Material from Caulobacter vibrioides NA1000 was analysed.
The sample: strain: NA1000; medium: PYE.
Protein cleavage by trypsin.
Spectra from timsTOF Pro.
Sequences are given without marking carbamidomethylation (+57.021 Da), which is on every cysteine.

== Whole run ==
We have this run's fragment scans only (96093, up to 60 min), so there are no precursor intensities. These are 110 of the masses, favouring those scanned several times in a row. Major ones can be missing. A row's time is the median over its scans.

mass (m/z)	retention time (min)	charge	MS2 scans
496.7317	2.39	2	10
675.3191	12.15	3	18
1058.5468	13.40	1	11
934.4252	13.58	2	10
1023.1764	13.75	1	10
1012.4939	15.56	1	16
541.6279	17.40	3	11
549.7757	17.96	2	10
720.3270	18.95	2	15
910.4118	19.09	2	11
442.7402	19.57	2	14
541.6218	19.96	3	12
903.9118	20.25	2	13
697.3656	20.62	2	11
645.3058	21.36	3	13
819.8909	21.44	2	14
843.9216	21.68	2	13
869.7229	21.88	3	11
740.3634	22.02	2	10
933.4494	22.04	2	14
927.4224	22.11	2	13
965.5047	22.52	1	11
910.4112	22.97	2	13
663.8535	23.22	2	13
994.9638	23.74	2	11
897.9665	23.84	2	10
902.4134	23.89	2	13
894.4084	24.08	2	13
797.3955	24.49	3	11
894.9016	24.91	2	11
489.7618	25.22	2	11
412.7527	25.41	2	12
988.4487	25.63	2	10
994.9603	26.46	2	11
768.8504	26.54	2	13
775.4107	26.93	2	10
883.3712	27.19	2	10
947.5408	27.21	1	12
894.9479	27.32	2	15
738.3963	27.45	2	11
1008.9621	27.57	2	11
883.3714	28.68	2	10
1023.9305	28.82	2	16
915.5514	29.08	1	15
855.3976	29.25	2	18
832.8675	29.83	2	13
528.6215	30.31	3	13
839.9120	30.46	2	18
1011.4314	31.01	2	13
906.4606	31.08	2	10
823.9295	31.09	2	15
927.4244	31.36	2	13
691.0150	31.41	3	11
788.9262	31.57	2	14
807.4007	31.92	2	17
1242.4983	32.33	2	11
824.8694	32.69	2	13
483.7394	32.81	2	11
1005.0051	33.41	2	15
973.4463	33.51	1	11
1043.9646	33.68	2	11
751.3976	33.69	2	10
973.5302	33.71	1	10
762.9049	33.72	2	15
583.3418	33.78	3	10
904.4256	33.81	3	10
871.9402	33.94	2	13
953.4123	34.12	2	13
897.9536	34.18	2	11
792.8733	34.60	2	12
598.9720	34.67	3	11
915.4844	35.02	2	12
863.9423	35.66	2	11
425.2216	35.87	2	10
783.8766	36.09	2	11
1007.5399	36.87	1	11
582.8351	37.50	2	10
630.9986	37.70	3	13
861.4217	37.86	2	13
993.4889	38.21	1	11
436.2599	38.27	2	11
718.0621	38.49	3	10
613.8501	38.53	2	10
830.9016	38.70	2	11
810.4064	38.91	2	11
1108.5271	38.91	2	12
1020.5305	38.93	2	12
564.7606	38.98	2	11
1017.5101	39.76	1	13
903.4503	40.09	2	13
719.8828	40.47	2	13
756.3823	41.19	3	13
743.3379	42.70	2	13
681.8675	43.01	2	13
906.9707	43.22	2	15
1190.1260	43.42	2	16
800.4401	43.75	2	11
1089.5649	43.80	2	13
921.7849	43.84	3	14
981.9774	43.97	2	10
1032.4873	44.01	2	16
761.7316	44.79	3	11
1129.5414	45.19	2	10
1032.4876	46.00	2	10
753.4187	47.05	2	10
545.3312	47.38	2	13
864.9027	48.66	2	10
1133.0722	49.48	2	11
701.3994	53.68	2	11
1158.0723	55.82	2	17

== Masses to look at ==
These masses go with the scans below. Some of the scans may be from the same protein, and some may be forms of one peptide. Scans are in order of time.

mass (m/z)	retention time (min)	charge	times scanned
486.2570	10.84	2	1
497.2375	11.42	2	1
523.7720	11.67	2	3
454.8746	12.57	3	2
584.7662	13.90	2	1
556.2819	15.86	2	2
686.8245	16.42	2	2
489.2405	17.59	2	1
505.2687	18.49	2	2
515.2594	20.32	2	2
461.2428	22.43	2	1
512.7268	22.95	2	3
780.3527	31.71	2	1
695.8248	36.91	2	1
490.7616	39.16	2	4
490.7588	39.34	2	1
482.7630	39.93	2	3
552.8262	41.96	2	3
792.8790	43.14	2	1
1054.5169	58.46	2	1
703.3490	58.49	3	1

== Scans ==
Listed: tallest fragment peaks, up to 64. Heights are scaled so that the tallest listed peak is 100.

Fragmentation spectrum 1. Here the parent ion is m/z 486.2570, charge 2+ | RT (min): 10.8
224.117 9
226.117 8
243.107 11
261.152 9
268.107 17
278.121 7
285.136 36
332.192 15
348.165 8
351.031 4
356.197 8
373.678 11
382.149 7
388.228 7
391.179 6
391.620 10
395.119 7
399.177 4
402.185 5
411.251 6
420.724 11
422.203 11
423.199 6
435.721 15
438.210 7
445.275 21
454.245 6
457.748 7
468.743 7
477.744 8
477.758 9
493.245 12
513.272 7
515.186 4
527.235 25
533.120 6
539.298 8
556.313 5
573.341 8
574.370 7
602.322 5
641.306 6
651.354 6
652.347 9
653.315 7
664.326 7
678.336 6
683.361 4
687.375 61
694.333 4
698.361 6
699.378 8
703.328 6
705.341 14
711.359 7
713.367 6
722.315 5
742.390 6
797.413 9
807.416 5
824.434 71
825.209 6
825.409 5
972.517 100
Peak annotations: y3 at 261.152, y4 at 332.192, y5 at 445.275, y6 at 573.341, y7 at 687.375, y8 at 824.434, b2 at 285.136, b3 at 399.177, b4 at 527.235, b6 at 711.359, b8 at 825.409, y6-NH3 at 556.313, y8-NH3 at 807.416, b3-NH3 at 382.149, b6-NH3 at 694.333, a6 at 683.361, prec-NH3²⁺ at 477.744
Peptide candidates:
#1 FHNQIAGGK, 99%
Protein: Family 67 glycosyl hydrolase protein (CCNA_00578, A0A0H3C783)

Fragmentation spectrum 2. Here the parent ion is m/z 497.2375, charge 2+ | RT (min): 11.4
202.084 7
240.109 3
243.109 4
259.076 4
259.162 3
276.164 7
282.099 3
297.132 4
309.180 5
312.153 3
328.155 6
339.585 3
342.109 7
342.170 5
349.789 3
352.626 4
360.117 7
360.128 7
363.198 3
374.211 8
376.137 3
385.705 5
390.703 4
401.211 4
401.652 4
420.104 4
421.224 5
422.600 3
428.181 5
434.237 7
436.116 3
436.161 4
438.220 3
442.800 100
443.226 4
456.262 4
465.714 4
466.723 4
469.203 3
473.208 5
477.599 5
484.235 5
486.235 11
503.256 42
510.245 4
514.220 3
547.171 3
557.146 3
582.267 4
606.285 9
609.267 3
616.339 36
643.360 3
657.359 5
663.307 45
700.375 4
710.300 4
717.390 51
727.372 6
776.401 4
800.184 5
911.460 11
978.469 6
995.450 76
Peak annotations: y3 at 374.211, y4 at 503.256, y5 at 616.339, y6 at 717.390, y4-NH3 at 486.235, y6-NH3 at 700.375, b2-H2O at 259.076, b3-H2O at 360.117, b4-H2O at 473.208
Peptide candidates:
#1 EM[+15.9949]TIEQAR, 99%
Protein: Acetylglutamate kinase (argB, B8GYF5)
Probably mixed in: ESLGGDASTR, charge 2, m/z 496.74; its peaks: y2 at 276.164, y3 at 363.198, y4 at 434.237, y6 at 606.285, y7 at 663.307

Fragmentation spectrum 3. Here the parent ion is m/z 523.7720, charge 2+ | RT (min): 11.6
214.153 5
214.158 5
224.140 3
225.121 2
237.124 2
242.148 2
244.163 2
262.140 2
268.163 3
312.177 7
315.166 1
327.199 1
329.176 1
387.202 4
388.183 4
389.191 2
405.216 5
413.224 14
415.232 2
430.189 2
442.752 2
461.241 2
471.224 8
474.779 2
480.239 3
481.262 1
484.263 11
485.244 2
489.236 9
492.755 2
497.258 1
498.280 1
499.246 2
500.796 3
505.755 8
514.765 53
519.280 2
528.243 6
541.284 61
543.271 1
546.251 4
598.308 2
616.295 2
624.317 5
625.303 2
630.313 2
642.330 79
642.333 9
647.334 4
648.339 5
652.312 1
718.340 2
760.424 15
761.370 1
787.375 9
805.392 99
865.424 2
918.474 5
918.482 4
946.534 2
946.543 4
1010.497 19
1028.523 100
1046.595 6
Peak annotations: y2 at 312.177, y3 at 413.224, y4 at 484.263, y5 at 541.284, y6 at 642.333, y7 at 805.392, y8 at 918.482, b2 at 242.148, b3 at 405.216, y5-H2O²⁺ at 262.140, y6-H2O at 624.317, y6-NH3 at 625.303, y7-H2O at 787.375, b2-H2O at 224.140, b2-NH3 at 225.121, b3-H2O at 387.202, b3-NH3 at 388.183, b4-NH3 at 489.236, b5-NH3 at 546.251, b7-NH3 at 718.340, a2 at 214.153, prec-H2O²⁺ at 514.765
Peptide candidates:
#1 QLYTGATHR, 99%
Protein: Citrate synthase (CCNA_01983, A0A0H3C985)

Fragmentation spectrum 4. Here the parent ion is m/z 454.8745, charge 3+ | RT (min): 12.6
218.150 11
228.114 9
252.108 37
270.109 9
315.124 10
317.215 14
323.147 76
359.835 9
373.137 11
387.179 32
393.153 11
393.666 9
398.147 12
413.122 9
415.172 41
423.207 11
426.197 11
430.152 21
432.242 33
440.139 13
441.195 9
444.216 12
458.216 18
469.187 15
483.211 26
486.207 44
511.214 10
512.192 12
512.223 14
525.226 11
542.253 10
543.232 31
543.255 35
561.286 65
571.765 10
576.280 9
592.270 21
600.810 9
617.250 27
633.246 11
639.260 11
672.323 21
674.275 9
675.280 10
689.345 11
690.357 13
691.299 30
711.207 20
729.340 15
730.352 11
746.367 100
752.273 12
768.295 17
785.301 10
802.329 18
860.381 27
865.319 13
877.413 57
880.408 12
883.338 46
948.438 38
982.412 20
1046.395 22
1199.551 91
Peak annotations: y2 at 218.150, y3 at 317.215, y4 at 432.242, y5 at 561.286, y6 at 689.345, y7 at 746.367, y8 at 877.413, y9 at 948.438, y10²⁺ at 543.255, y11²⁺ at 571.765, y12 at 1199.551, b4 at 415.172, b5 at 486.207, b6 at 617.250, b7 at 674.275, b8 at 802.329, b10 at 1046.395, y6-NH3 at 672.323, y7-NH3 at 729.340, y8-NH3 at 860.381, b8-NH3 at 785.301, b8-NH3²⁺ at 393.153, a4 at 387.179, a5 at 458.216, internal GGH at 252.108, internal GGHA at 323.147, internal QED at 373.137
Peptide candidates:
#1 YGGHAMGQEDVAK, 99%
Protein: Acetylglutamate kinase (argB, B8GYF5)

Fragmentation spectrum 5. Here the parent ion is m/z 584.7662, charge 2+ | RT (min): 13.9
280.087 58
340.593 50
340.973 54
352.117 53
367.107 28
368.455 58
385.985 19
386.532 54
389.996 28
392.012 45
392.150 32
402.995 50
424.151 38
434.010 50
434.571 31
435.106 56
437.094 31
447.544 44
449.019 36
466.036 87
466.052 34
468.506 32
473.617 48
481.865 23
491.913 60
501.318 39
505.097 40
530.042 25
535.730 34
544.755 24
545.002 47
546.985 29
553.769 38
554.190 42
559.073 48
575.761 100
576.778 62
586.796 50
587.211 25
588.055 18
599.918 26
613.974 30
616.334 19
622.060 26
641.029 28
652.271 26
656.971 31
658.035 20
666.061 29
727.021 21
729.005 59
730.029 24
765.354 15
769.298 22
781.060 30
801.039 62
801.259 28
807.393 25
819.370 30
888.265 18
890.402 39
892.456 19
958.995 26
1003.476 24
Peak annotations: y4 at 501.318, y5 at 616.334, y7 at 892.456, b3 at 424.151, prec-H2O²⁺ at 575.761
Peptide candidates:
#1 EM[+15.9949]FEDPTRK, 90%
Protein: Citrate synthase (CCNA_01983, A0A0H3C985)

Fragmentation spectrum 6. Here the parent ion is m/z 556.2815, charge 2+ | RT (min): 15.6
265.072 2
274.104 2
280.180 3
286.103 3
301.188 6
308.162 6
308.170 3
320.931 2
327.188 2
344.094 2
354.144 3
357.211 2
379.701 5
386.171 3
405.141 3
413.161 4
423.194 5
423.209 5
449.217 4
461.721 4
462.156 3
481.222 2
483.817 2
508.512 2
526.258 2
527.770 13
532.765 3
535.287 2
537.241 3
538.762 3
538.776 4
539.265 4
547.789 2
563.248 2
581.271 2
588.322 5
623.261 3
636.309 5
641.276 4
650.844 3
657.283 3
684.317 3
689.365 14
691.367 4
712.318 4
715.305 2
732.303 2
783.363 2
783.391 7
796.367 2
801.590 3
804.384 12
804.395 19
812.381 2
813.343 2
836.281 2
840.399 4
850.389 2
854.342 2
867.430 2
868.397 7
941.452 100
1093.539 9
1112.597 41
Peak annotations: y3 at 301.188, y6 at 588.322, y7 at 689.365, y8 at 804.395, y9 at 941.452, y10²⁺ at 527.770, b3 at 308.170, b4 at 423.194, b6 at 581.271, b7 at 712.318, b9 at 868.397, b6-H2O at 563.248, b9-H2O at 850.389, a3 at 280.180, a7 at 684.317, a9 at 840.399, internal DTG at 274.104, internal HDT at 354.144
Peptide candidates:
#1 GIHDTGMVGPK, 99%
Protein: Family 67 glycosyl hydrolase protein (CCNA_00578, A0A0H3C783)

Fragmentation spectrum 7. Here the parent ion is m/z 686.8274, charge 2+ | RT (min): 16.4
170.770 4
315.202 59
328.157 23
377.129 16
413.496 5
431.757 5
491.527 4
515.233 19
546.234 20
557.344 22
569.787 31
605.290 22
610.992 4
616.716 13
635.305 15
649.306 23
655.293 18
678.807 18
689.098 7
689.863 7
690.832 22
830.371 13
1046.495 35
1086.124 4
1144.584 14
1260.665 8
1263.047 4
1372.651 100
Peak annotations: y3 at 315.202, y10 at 1144.584, b3 at 328.157, prec at 1372.651
Peptide candidates:
#1 NNVGEWKDDPAK, 90%
Protein: Family 67 glycosyl hydrolase protein (CCNA_00578, A0A0H3C783)

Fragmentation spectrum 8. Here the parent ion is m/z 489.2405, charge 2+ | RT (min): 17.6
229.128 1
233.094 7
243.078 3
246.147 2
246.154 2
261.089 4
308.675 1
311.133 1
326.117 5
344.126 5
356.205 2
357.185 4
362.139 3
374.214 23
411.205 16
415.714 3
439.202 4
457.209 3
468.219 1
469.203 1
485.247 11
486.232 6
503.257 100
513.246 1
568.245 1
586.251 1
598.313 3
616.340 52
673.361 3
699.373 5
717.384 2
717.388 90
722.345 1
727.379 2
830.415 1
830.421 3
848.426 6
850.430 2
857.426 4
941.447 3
Relative to scan 2, this peptide measures about 15.99 Da lighter. Shared peaks include scan 2's y3, y4, y5 and y6.
Peak annotations: y2 at 246.154, y3 at 374.214, y4 at 503.257, y5 at 616.340, y5²⁺ at 308.675, y6 at 717.388, y7 at 848.426, b2 at 261.089, b3 at 362.139, y2-NH3 at 229.128, y3-H2O at 356.205, y3-NH3 at 357.185, y4-H2O at 485.247, y4-NH3 at 486.232, y6-H2O at 699.373, y7-H2O at 830.421, y7-H2O²⁺ at 415.714, b2-H2O at 243.078, b3-H2O at 344.126, b4-H2O at 457.209, b5-H2O at 586.251, a2 at 233.094
Peptide candidates:
#1 EMTIEQAR, 99%
Protein: Acetylglutamate kinase (argB, B8GYF5)

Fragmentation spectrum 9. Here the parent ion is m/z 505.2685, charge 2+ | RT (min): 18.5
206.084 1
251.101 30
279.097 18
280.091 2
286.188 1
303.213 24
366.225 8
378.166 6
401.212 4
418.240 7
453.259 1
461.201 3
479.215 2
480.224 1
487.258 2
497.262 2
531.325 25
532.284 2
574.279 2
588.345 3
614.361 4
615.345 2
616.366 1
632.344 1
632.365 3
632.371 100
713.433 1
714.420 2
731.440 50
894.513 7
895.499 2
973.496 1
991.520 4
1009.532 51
Peak annotations: y2 at 303.213, y3 at 418.240, y4 at 531.325, y5 at 632.371, y6 at 731.440, y6²⁺ at 366.225, y7 at 894.513, b2 at 279.097, b3 at 378.166, b4 at 479.215, y2-NH3 at 286.188, y3-NH3 at 401.212, y5-H2O at 614.361, y5-NH3 at 615.345, y6-H2O at 713.433, y6-NH3 at 714.420, b4-H2O at 461.201, a2 at 251.101, prec at 1009.532
Peptide candidates:
#1 DYVTLDKR, 99%
Protein: Citrate synthase (CCNA_01983, A0A0H3C985)

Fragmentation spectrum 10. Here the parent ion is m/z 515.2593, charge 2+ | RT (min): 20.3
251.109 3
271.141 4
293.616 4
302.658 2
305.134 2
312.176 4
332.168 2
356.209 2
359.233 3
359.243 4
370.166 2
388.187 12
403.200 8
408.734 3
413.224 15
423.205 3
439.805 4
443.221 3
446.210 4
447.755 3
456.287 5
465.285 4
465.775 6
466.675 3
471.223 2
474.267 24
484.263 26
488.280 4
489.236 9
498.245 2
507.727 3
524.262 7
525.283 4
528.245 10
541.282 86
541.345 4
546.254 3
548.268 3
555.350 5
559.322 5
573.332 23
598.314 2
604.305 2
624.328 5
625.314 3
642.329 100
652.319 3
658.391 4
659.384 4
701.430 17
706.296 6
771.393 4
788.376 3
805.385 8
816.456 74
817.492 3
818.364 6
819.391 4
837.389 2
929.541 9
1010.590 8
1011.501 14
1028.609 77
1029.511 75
Compared with scan 3, the neutral mass is about 17.03 Da lighter. Recurring here: that scan's y2, y3, y4, y5, y6 and y7. Shifted by that mass: that scan's b3 to 388.187.
Peak annotations: y2 at 312.176, y3 at 413.224, y4 at 484.263, y5 at 541.282, y5²⁺ at 271.141, y6 at 642.329, y7 at 805.385, y7²⁺ at 403.200, b3 at 388.187, b4 at 489.236, b5 at 546.254, y5-NH3 at 524.262, y6-H2O at 624.328, y6-NH3 at 625.314, y7-NH3 at 788.376, b4-H2O at 471.223, b5-H2O at 528.245, b8-H2O at 837.389, prec at 1029.511
Peptide candidates:
#1 [-17.0265]-QLYTGATHR, 99%
Protein: Citrate synthase (CCNA_01983, A0A0H3C985)
Probably mixed in: VIDKVDALR, charge 2, m/z 514.81; its peaks: y4 at 474.267, b5 at 555.350, y5 at 573.332, y6 at 701.430, y7 at 816.456, y8 at 929.541

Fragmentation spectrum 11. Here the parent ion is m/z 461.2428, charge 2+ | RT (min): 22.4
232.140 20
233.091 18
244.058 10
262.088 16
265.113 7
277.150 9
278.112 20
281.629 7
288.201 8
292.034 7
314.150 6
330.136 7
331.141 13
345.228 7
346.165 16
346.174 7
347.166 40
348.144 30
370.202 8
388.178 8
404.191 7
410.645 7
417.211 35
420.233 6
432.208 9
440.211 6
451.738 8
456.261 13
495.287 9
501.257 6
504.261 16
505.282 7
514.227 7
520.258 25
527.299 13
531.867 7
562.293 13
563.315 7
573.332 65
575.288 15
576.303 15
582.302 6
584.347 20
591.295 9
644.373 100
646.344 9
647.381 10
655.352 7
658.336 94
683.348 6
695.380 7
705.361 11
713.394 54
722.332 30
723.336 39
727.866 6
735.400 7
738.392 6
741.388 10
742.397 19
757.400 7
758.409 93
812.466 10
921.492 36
Peak annotations: y2 at 232.140, y3 at 347.166, y5 at 573.332, y6 at 644.373, y7 at 758.409, b2 at 278.112, y3-NH3 at 330.136, y7-NH3 at 741.388, b3-H2O at 331.141
Peptide candidates:
#1 YNALIDGR, 99%
Protein: Family 67 glycosyl hydrolase protein (CCNA_00578, A0A0H3C783)

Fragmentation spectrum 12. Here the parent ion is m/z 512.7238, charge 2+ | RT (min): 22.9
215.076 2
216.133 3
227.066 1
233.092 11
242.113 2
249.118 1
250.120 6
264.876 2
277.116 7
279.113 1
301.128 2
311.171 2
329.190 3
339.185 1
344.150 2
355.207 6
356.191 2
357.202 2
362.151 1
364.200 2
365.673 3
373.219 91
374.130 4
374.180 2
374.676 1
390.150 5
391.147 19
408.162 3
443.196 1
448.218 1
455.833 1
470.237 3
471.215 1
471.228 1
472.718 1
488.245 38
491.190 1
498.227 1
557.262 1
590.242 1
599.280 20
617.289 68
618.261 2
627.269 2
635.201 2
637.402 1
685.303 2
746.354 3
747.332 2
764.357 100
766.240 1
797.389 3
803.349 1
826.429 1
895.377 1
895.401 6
Peak annotations: y3 at 373.219, y4 at 488.245, y5 at 617.289, y6 at 764.357, y7 at 895.401, b3 at 408.162, y3-H2O at 355.207, y3-NH3 at 356.191, y4-H2O at 470.237, y4-NH3 at 471.215, y5-H2O at 599.280, y6-H2O at 746.354, y6-NH3 at 747.332, b3-H2O at 390.150, a2 at 233.092, internal FE at 277.116
Peptide candidates:
#1 EMFEDPTR, 99%
Protein: Citrate synthase (CCNA_01983, A0A0H3C985)

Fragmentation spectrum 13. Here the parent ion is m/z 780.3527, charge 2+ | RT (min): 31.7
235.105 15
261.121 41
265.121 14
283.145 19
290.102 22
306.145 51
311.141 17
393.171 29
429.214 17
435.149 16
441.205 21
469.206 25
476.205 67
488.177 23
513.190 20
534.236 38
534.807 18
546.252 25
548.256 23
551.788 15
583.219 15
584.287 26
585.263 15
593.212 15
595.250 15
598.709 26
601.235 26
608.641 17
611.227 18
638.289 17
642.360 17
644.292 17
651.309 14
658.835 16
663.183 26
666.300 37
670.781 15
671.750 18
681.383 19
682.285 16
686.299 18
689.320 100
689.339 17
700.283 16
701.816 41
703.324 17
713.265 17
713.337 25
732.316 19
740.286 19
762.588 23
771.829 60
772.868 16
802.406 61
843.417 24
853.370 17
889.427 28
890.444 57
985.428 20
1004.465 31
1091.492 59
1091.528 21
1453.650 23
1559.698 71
Peak annotations: y4 at 476.205, y6 at 689.320, y7 at 802.406, y8 at 889.427, y9 at 1004.465, y10 at 1091.492, y10²⁺ at 546.252, b3 at 306.145, b4 at 469.206, b9 at 985.428, b7-H2O at 740.286, b8-H2O at 853.370, prec-NH3²⁺ at 771.829, prec at 1559.698
Peptide candidates:
#1 SAFYSDSINVDDAR, 99%
Protein: Citrate synthase (CCNA_01983, A0A0H3C985)

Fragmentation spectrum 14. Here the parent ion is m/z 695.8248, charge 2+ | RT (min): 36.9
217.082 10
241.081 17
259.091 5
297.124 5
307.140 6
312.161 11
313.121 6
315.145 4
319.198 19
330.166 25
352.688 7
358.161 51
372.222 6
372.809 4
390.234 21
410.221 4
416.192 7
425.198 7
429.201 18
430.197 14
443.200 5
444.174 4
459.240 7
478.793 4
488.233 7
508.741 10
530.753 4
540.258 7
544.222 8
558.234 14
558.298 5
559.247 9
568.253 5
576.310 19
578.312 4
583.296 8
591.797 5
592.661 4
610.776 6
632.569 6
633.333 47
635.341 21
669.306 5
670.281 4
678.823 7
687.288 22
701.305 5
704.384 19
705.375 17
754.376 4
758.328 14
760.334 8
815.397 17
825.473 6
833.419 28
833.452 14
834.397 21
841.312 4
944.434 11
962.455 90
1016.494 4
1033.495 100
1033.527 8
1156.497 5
Peak annotations: y3 at 319.198, y4 at 390.234, y5 at 576.310, y6 at 633.333, y7 at 704.384, y7²⁺ at 352.688, y8 at 833.419, y9 at 962.455, y10 at 1033.495, b2 at 259.091, b3 at 358.161, b4 at 429.201, b5 at 558.234, b6 at 687.288, b7 at 758.328, y4-H2O at 372.222, y5-H2O at 558.298, y8-H2O at 815.397, y9-H2O at 944.434, y10-NH3²⁺ at 508.741, b2-H2O at 241.081, a3 at 330.166, internal AGW at 315.145, internal GWAT at 416.192
Peptide candidates:
#1 [+42.0106]-TDVAEEAGWATAK, 99%
Protein: Acetylglutamate kinase (argB, B8GYF5)

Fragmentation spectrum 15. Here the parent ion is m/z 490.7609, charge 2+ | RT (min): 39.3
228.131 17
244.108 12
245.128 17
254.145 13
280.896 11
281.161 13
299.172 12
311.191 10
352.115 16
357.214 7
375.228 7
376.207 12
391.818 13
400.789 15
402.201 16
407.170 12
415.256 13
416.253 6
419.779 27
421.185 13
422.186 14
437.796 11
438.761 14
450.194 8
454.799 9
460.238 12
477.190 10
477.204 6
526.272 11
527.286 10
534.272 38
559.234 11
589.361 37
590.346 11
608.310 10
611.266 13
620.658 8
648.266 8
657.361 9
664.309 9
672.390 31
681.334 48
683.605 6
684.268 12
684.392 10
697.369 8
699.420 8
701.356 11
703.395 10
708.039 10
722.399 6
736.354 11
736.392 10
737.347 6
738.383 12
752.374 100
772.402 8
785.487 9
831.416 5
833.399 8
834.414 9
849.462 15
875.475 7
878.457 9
Peak annotations: y3 at 375.228, y5 at 589.361, y6 at 736.392, y7 at 849.462, b2 at 245.128, b7 at 834.414, y3-H2O at 357.214, y6-CH4SO at 672.390
Peptide candidates:
#1 MLM[+15.9949]LTDIK, 80%
Protein: Acetylglutamate kinase (argB, B8GYF5), if the peptide is right

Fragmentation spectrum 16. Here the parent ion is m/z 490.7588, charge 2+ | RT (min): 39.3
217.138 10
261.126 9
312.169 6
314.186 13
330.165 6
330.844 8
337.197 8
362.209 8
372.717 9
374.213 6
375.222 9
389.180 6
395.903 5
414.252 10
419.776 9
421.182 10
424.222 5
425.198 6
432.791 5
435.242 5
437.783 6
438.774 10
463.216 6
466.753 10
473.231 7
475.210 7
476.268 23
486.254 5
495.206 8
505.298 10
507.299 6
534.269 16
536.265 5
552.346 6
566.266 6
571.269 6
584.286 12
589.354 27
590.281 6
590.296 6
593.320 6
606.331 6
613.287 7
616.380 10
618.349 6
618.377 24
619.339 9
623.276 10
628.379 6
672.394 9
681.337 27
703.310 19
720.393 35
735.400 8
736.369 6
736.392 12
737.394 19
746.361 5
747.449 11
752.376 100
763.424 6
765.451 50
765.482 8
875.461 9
Peak annotations: y3 at 375.222, y4 at 476.268, y5 at 589.354, y6 at 720.393, b2 at 261.126, b6-H2O at 703.310
Peptide candidates:
#1 M[+15.9949]LMLTDIK, 95%
Protein: Acetylglutamate kinase (argB, B8GYF5)
Probably mixed in: TLFLGTLSK, charge 2, m/z 490.29; its peaks: b3 at 362.209, y5 at 505.298, y6 at 618.377, y7 at 765.451

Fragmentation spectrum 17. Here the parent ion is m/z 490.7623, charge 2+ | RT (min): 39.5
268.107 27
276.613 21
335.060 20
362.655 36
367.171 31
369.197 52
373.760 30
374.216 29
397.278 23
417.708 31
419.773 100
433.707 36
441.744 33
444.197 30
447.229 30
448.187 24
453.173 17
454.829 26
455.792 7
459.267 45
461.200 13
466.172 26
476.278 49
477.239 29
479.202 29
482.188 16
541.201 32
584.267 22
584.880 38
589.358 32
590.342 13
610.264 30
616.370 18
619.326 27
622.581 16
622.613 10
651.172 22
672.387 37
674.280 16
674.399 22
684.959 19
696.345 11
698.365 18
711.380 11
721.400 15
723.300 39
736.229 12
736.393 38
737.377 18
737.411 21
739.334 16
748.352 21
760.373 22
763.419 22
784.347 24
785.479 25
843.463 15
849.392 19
Peak annotations: y4 at 476.278, y5 at 589.358, y6 at 736.393, y7-CH4SO at 785.479
Peptide candidates:
#1 MLM[+15.9949]LTDIK, 90%
Protein: Acetylglutamate kinase (argB, B8GYF5)

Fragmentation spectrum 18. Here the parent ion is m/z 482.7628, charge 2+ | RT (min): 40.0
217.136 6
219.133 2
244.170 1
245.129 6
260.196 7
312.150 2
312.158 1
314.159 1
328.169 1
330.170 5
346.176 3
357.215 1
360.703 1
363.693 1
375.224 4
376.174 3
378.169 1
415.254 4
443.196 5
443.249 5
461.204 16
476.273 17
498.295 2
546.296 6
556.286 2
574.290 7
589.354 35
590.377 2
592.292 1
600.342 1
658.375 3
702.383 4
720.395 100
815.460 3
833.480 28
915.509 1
Compared with scan 16, this peptide measures about 15.99 Da lighter. Recurring here: that scan's y3, y4, y5 and y6. Moved by the same mass: scan 16's b2 to 245.129.
Peak annotations: y2 at 260.196, y3 at 375.224, y4 at 476.273, y5 at 589.354, y6 at 720.395, y6²⁺ at 360.703, y7 at 833.480, b2 at 245.129, b3 at 376.174, y3-H2O at 357.215, y6-H2O at 702.383, y7-H2O at 815.460, a2 at 217.136, internal LTDI at 443.249, internal MLTD at 461.204
Peptide candidates:
#1 MLMLTDIK, 99%
Protein: Acetylglutamate kinase (argB, B8GYF5)

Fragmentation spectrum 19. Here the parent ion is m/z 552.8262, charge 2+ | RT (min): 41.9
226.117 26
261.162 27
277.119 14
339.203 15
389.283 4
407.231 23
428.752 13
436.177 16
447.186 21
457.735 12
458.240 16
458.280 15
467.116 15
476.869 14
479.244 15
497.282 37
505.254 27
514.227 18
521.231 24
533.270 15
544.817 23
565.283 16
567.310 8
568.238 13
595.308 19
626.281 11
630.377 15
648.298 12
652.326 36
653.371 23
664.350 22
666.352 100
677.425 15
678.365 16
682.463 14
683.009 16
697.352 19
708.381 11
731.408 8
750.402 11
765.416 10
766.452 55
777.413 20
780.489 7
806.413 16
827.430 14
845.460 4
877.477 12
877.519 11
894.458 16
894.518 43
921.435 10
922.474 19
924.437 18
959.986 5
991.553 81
Peak annotations: y3 at 407.231, y5 at 653.371, y6 at 766.452, y7 at 894.518, y8 at 991.553, b3 at 339.203, y7-NH3 at 877.477
Peptide candidates:
#1 IPQIFVPYK, 99%
Protein: Family 67 glycosyl hydrolase protein (CCNA_00578, A0A0H3C783)

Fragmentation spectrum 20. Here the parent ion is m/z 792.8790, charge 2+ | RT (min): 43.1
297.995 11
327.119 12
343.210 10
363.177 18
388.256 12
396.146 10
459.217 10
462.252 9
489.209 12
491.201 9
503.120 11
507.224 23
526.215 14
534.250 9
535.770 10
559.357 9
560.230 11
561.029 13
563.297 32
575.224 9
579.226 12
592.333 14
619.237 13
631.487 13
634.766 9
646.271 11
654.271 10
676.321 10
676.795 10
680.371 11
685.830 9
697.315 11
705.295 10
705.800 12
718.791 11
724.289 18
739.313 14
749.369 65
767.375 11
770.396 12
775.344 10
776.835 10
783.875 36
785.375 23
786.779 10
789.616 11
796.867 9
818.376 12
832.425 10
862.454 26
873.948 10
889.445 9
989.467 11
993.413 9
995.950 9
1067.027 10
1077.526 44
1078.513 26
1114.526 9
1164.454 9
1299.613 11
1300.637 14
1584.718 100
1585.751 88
Peak annotations: y3 at 363.177, y4 at 462.252, y5 at 563.297, y6 at 749.369, y7 at 862.454, b5 at 507.224, y12-H2O²⁺ at 676.321, b5-H2O at 489.209, b6-NH3 at 619.237, b7-H2O at 705.295, b8-H2O at 818.376, prec-H2O²⁺ at 783.875
Peptide candidates:
#1 TNAGYESLWTVGMR, 90%
Protein: Family 67 glycosyl hydrolase protein (CCNA_00578, A0A0H3C783)

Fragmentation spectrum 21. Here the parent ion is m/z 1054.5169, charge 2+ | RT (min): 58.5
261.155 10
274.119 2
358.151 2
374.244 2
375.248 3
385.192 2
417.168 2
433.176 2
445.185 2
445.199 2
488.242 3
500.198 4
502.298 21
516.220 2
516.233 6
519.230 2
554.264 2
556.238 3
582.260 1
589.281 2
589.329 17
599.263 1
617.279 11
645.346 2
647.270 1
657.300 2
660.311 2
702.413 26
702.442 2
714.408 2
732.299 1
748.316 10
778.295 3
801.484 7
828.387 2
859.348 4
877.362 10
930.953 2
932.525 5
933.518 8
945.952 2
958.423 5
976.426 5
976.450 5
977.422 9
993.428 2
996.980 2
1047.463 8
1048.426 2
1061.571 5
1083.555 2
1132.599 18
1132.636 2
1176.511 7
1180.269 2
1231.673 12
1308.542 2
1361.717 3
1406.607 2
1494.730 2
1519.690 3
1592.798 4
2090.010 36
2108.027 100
Peak annotations: y2 at 261.155, y3 at 374.244, y5 at 502.298, y6 at 589.329, y7 at 702.413, y8 at 801.484, y9 at 932.525, y10 at 1061.571, y11 at 1132.599, y12 at 1231.673, y15 at 1592.798, b4 at 445.199, b5 at 516.233, b6 at 617.279, b7 at 748.316, b8 at 877.362, b9 at 976.426, b10 at 1047.463, b11 at 1176.511, b13 at 1406.607, b14 at 1519.690, y18-NH3²⁺ at 945.952, b6-H2O at 599.263, b8-H2O at 859.348, b9-H2O at 958.423, a6 at 589.281, prec at 2108.027, internal EATM at 433.176
Peptide candidates:
#1 VTDEATMEVAEMVLSGAINK, 99%
Protein: Acetylglutamate kinase (argB, B8GYF5)

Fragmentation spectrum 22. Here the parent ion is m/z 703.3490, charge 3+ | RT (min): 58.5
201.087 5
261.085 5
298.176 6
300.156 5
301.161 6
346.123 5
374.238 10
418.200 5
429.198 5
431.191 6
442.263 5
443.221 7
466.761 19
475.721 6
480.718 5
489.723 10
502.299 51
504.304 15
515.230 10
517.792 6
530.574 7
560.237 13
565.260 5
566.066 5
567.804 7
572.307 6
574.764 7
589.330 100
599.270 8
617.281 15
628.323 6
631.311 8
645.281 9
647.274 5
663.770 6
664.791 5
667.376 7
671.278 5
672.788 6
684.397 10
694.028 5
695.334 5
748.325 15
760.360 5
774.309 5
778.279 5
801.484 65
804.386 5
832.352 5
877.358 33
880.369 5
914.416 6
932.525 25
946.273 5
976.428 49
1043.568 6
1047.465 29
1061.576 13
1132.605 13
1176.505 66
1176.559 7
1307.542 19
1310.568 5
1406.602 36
The same neutral mass as scan 21, in a different charge state and at about the same time. The peaks in common include that scan's b13, y3, y5, y6, y8, y9, y10 and y11.
Peak annotations: y3 at 374.238, y5 at 502.299, y6 at 589.330, y8 at 801.484, y9 at 932.525, y9²⁺ at 466.761, y10 at 1061.576, y11 at 1132.605, b6 at 617.281, b7 at 748.325, b8 at 877.358, b9 at 976.428, b10 at 1047.465, b11 at 1176.505, b12 at 1307.542, b13 at 1406.602, y6-NH3 at 572.307, y7-H2O at 684.397, y10-H2O at 1043.568, b6-H2O at 599.270, internal EA at 201.087, internal EVA at 300.156, internal TDE at 346.123, internal EVAE at 429.198
Peptide candidates:
#1 VTDEATMEVAEMVLSGAINK, 99%
Protein: Acetylglutamate kinase (argB, B8GYF5)

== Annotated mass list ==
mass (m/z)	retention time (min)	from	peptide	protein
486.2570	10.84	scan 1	FHNQIAGGK	Family 67 glycosyl hydrolase protein (A0A0H3C783)
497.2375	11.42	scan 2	EM[+15.9949]TIEQAR	argB
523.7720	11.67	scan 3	QLYTGATHR	Citrate synthase (A0A0H3C985)
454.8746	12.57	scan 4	YGGHAMGQEDVAK	argB
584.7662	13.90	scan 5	EM[+15.9949]FEDPTRK	Citrate synthase (A0A0H3C985)
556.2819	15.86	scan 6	GIHDTGMVGPK	Family 67 glycosyl hydrolase protein (A0A0H3C783)
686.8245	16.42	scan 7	NNVGEWKDDPAK	Family 67 glycosyl hydrolase protein (A0A0H3C783)
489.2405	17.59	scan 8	EMTIEQAR	argB
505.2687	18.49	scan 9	DYVTLDKR	Citrate synthase (A0A0H3C985)
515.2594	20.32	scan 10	[-17.0265]-QLYTGATHR	Citrate synthase (A0A0H3C985)
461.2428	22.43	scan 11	YNALIDGR	Family 67 glycosyl hydrolase protein (A0A0H3C783)
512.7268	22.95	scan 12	EMFEDPTR	Citrate synthase (A0A0H3C985)
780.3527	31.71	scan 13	SAFYSDSINVDDAR	Citrate synthase (A0A0H3C985)
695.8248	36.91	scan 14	[+42.0106]-TDVAEEAGWATAK	argB
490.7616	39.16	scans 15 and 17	MLM[+15.9949]LTDIK	argB
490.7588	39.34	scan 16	M[+15.9949]LMLTDIK	argB
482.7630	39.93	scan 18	MLMLTDIK	argB
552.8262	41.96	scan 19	IPQIFVPYK	Family 67 glycosyl hydrolase protein (A0A0H3C783)
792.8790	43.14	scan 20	TNAGYESLWTVGMR	Family 67 glycosyl hydrolase protein (A0A0H3C783)
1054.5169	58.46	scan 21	VTDEATMEVAEMVLSGAINK	argB
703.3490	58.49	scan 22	VTDEATMEVAEMVLSGAINK	argB

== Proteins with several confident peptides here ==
- Scans 1, 6, 7, 11, 19 and 20: 6 peptides of Family 67 glycosyl hydrolase protein (CCNA_00578, A0A0H3C783). These scans cover residues 293-304, 324-348, 379-387, 615-622 and 647-655 of its 845 residues.
- Scans 2, 4, 8, 14, 16, 17, 18, 21 and 22: 5 peptides of Acetylglutamate kinase (argB, B8GYF5). These scans cover residues 2-14, 35-47, 92-111, 221-228 and 240-247 of its 304 residues. Scan 15 may belong here too.
- Scans 3, 5, 9, 10, 12 and 13: 5 peptides of Citrate synthase (CCNA_01983, A0A0H3C985). These scans cover residues 142-155, 396-404 and 410-426 of its 426 residues.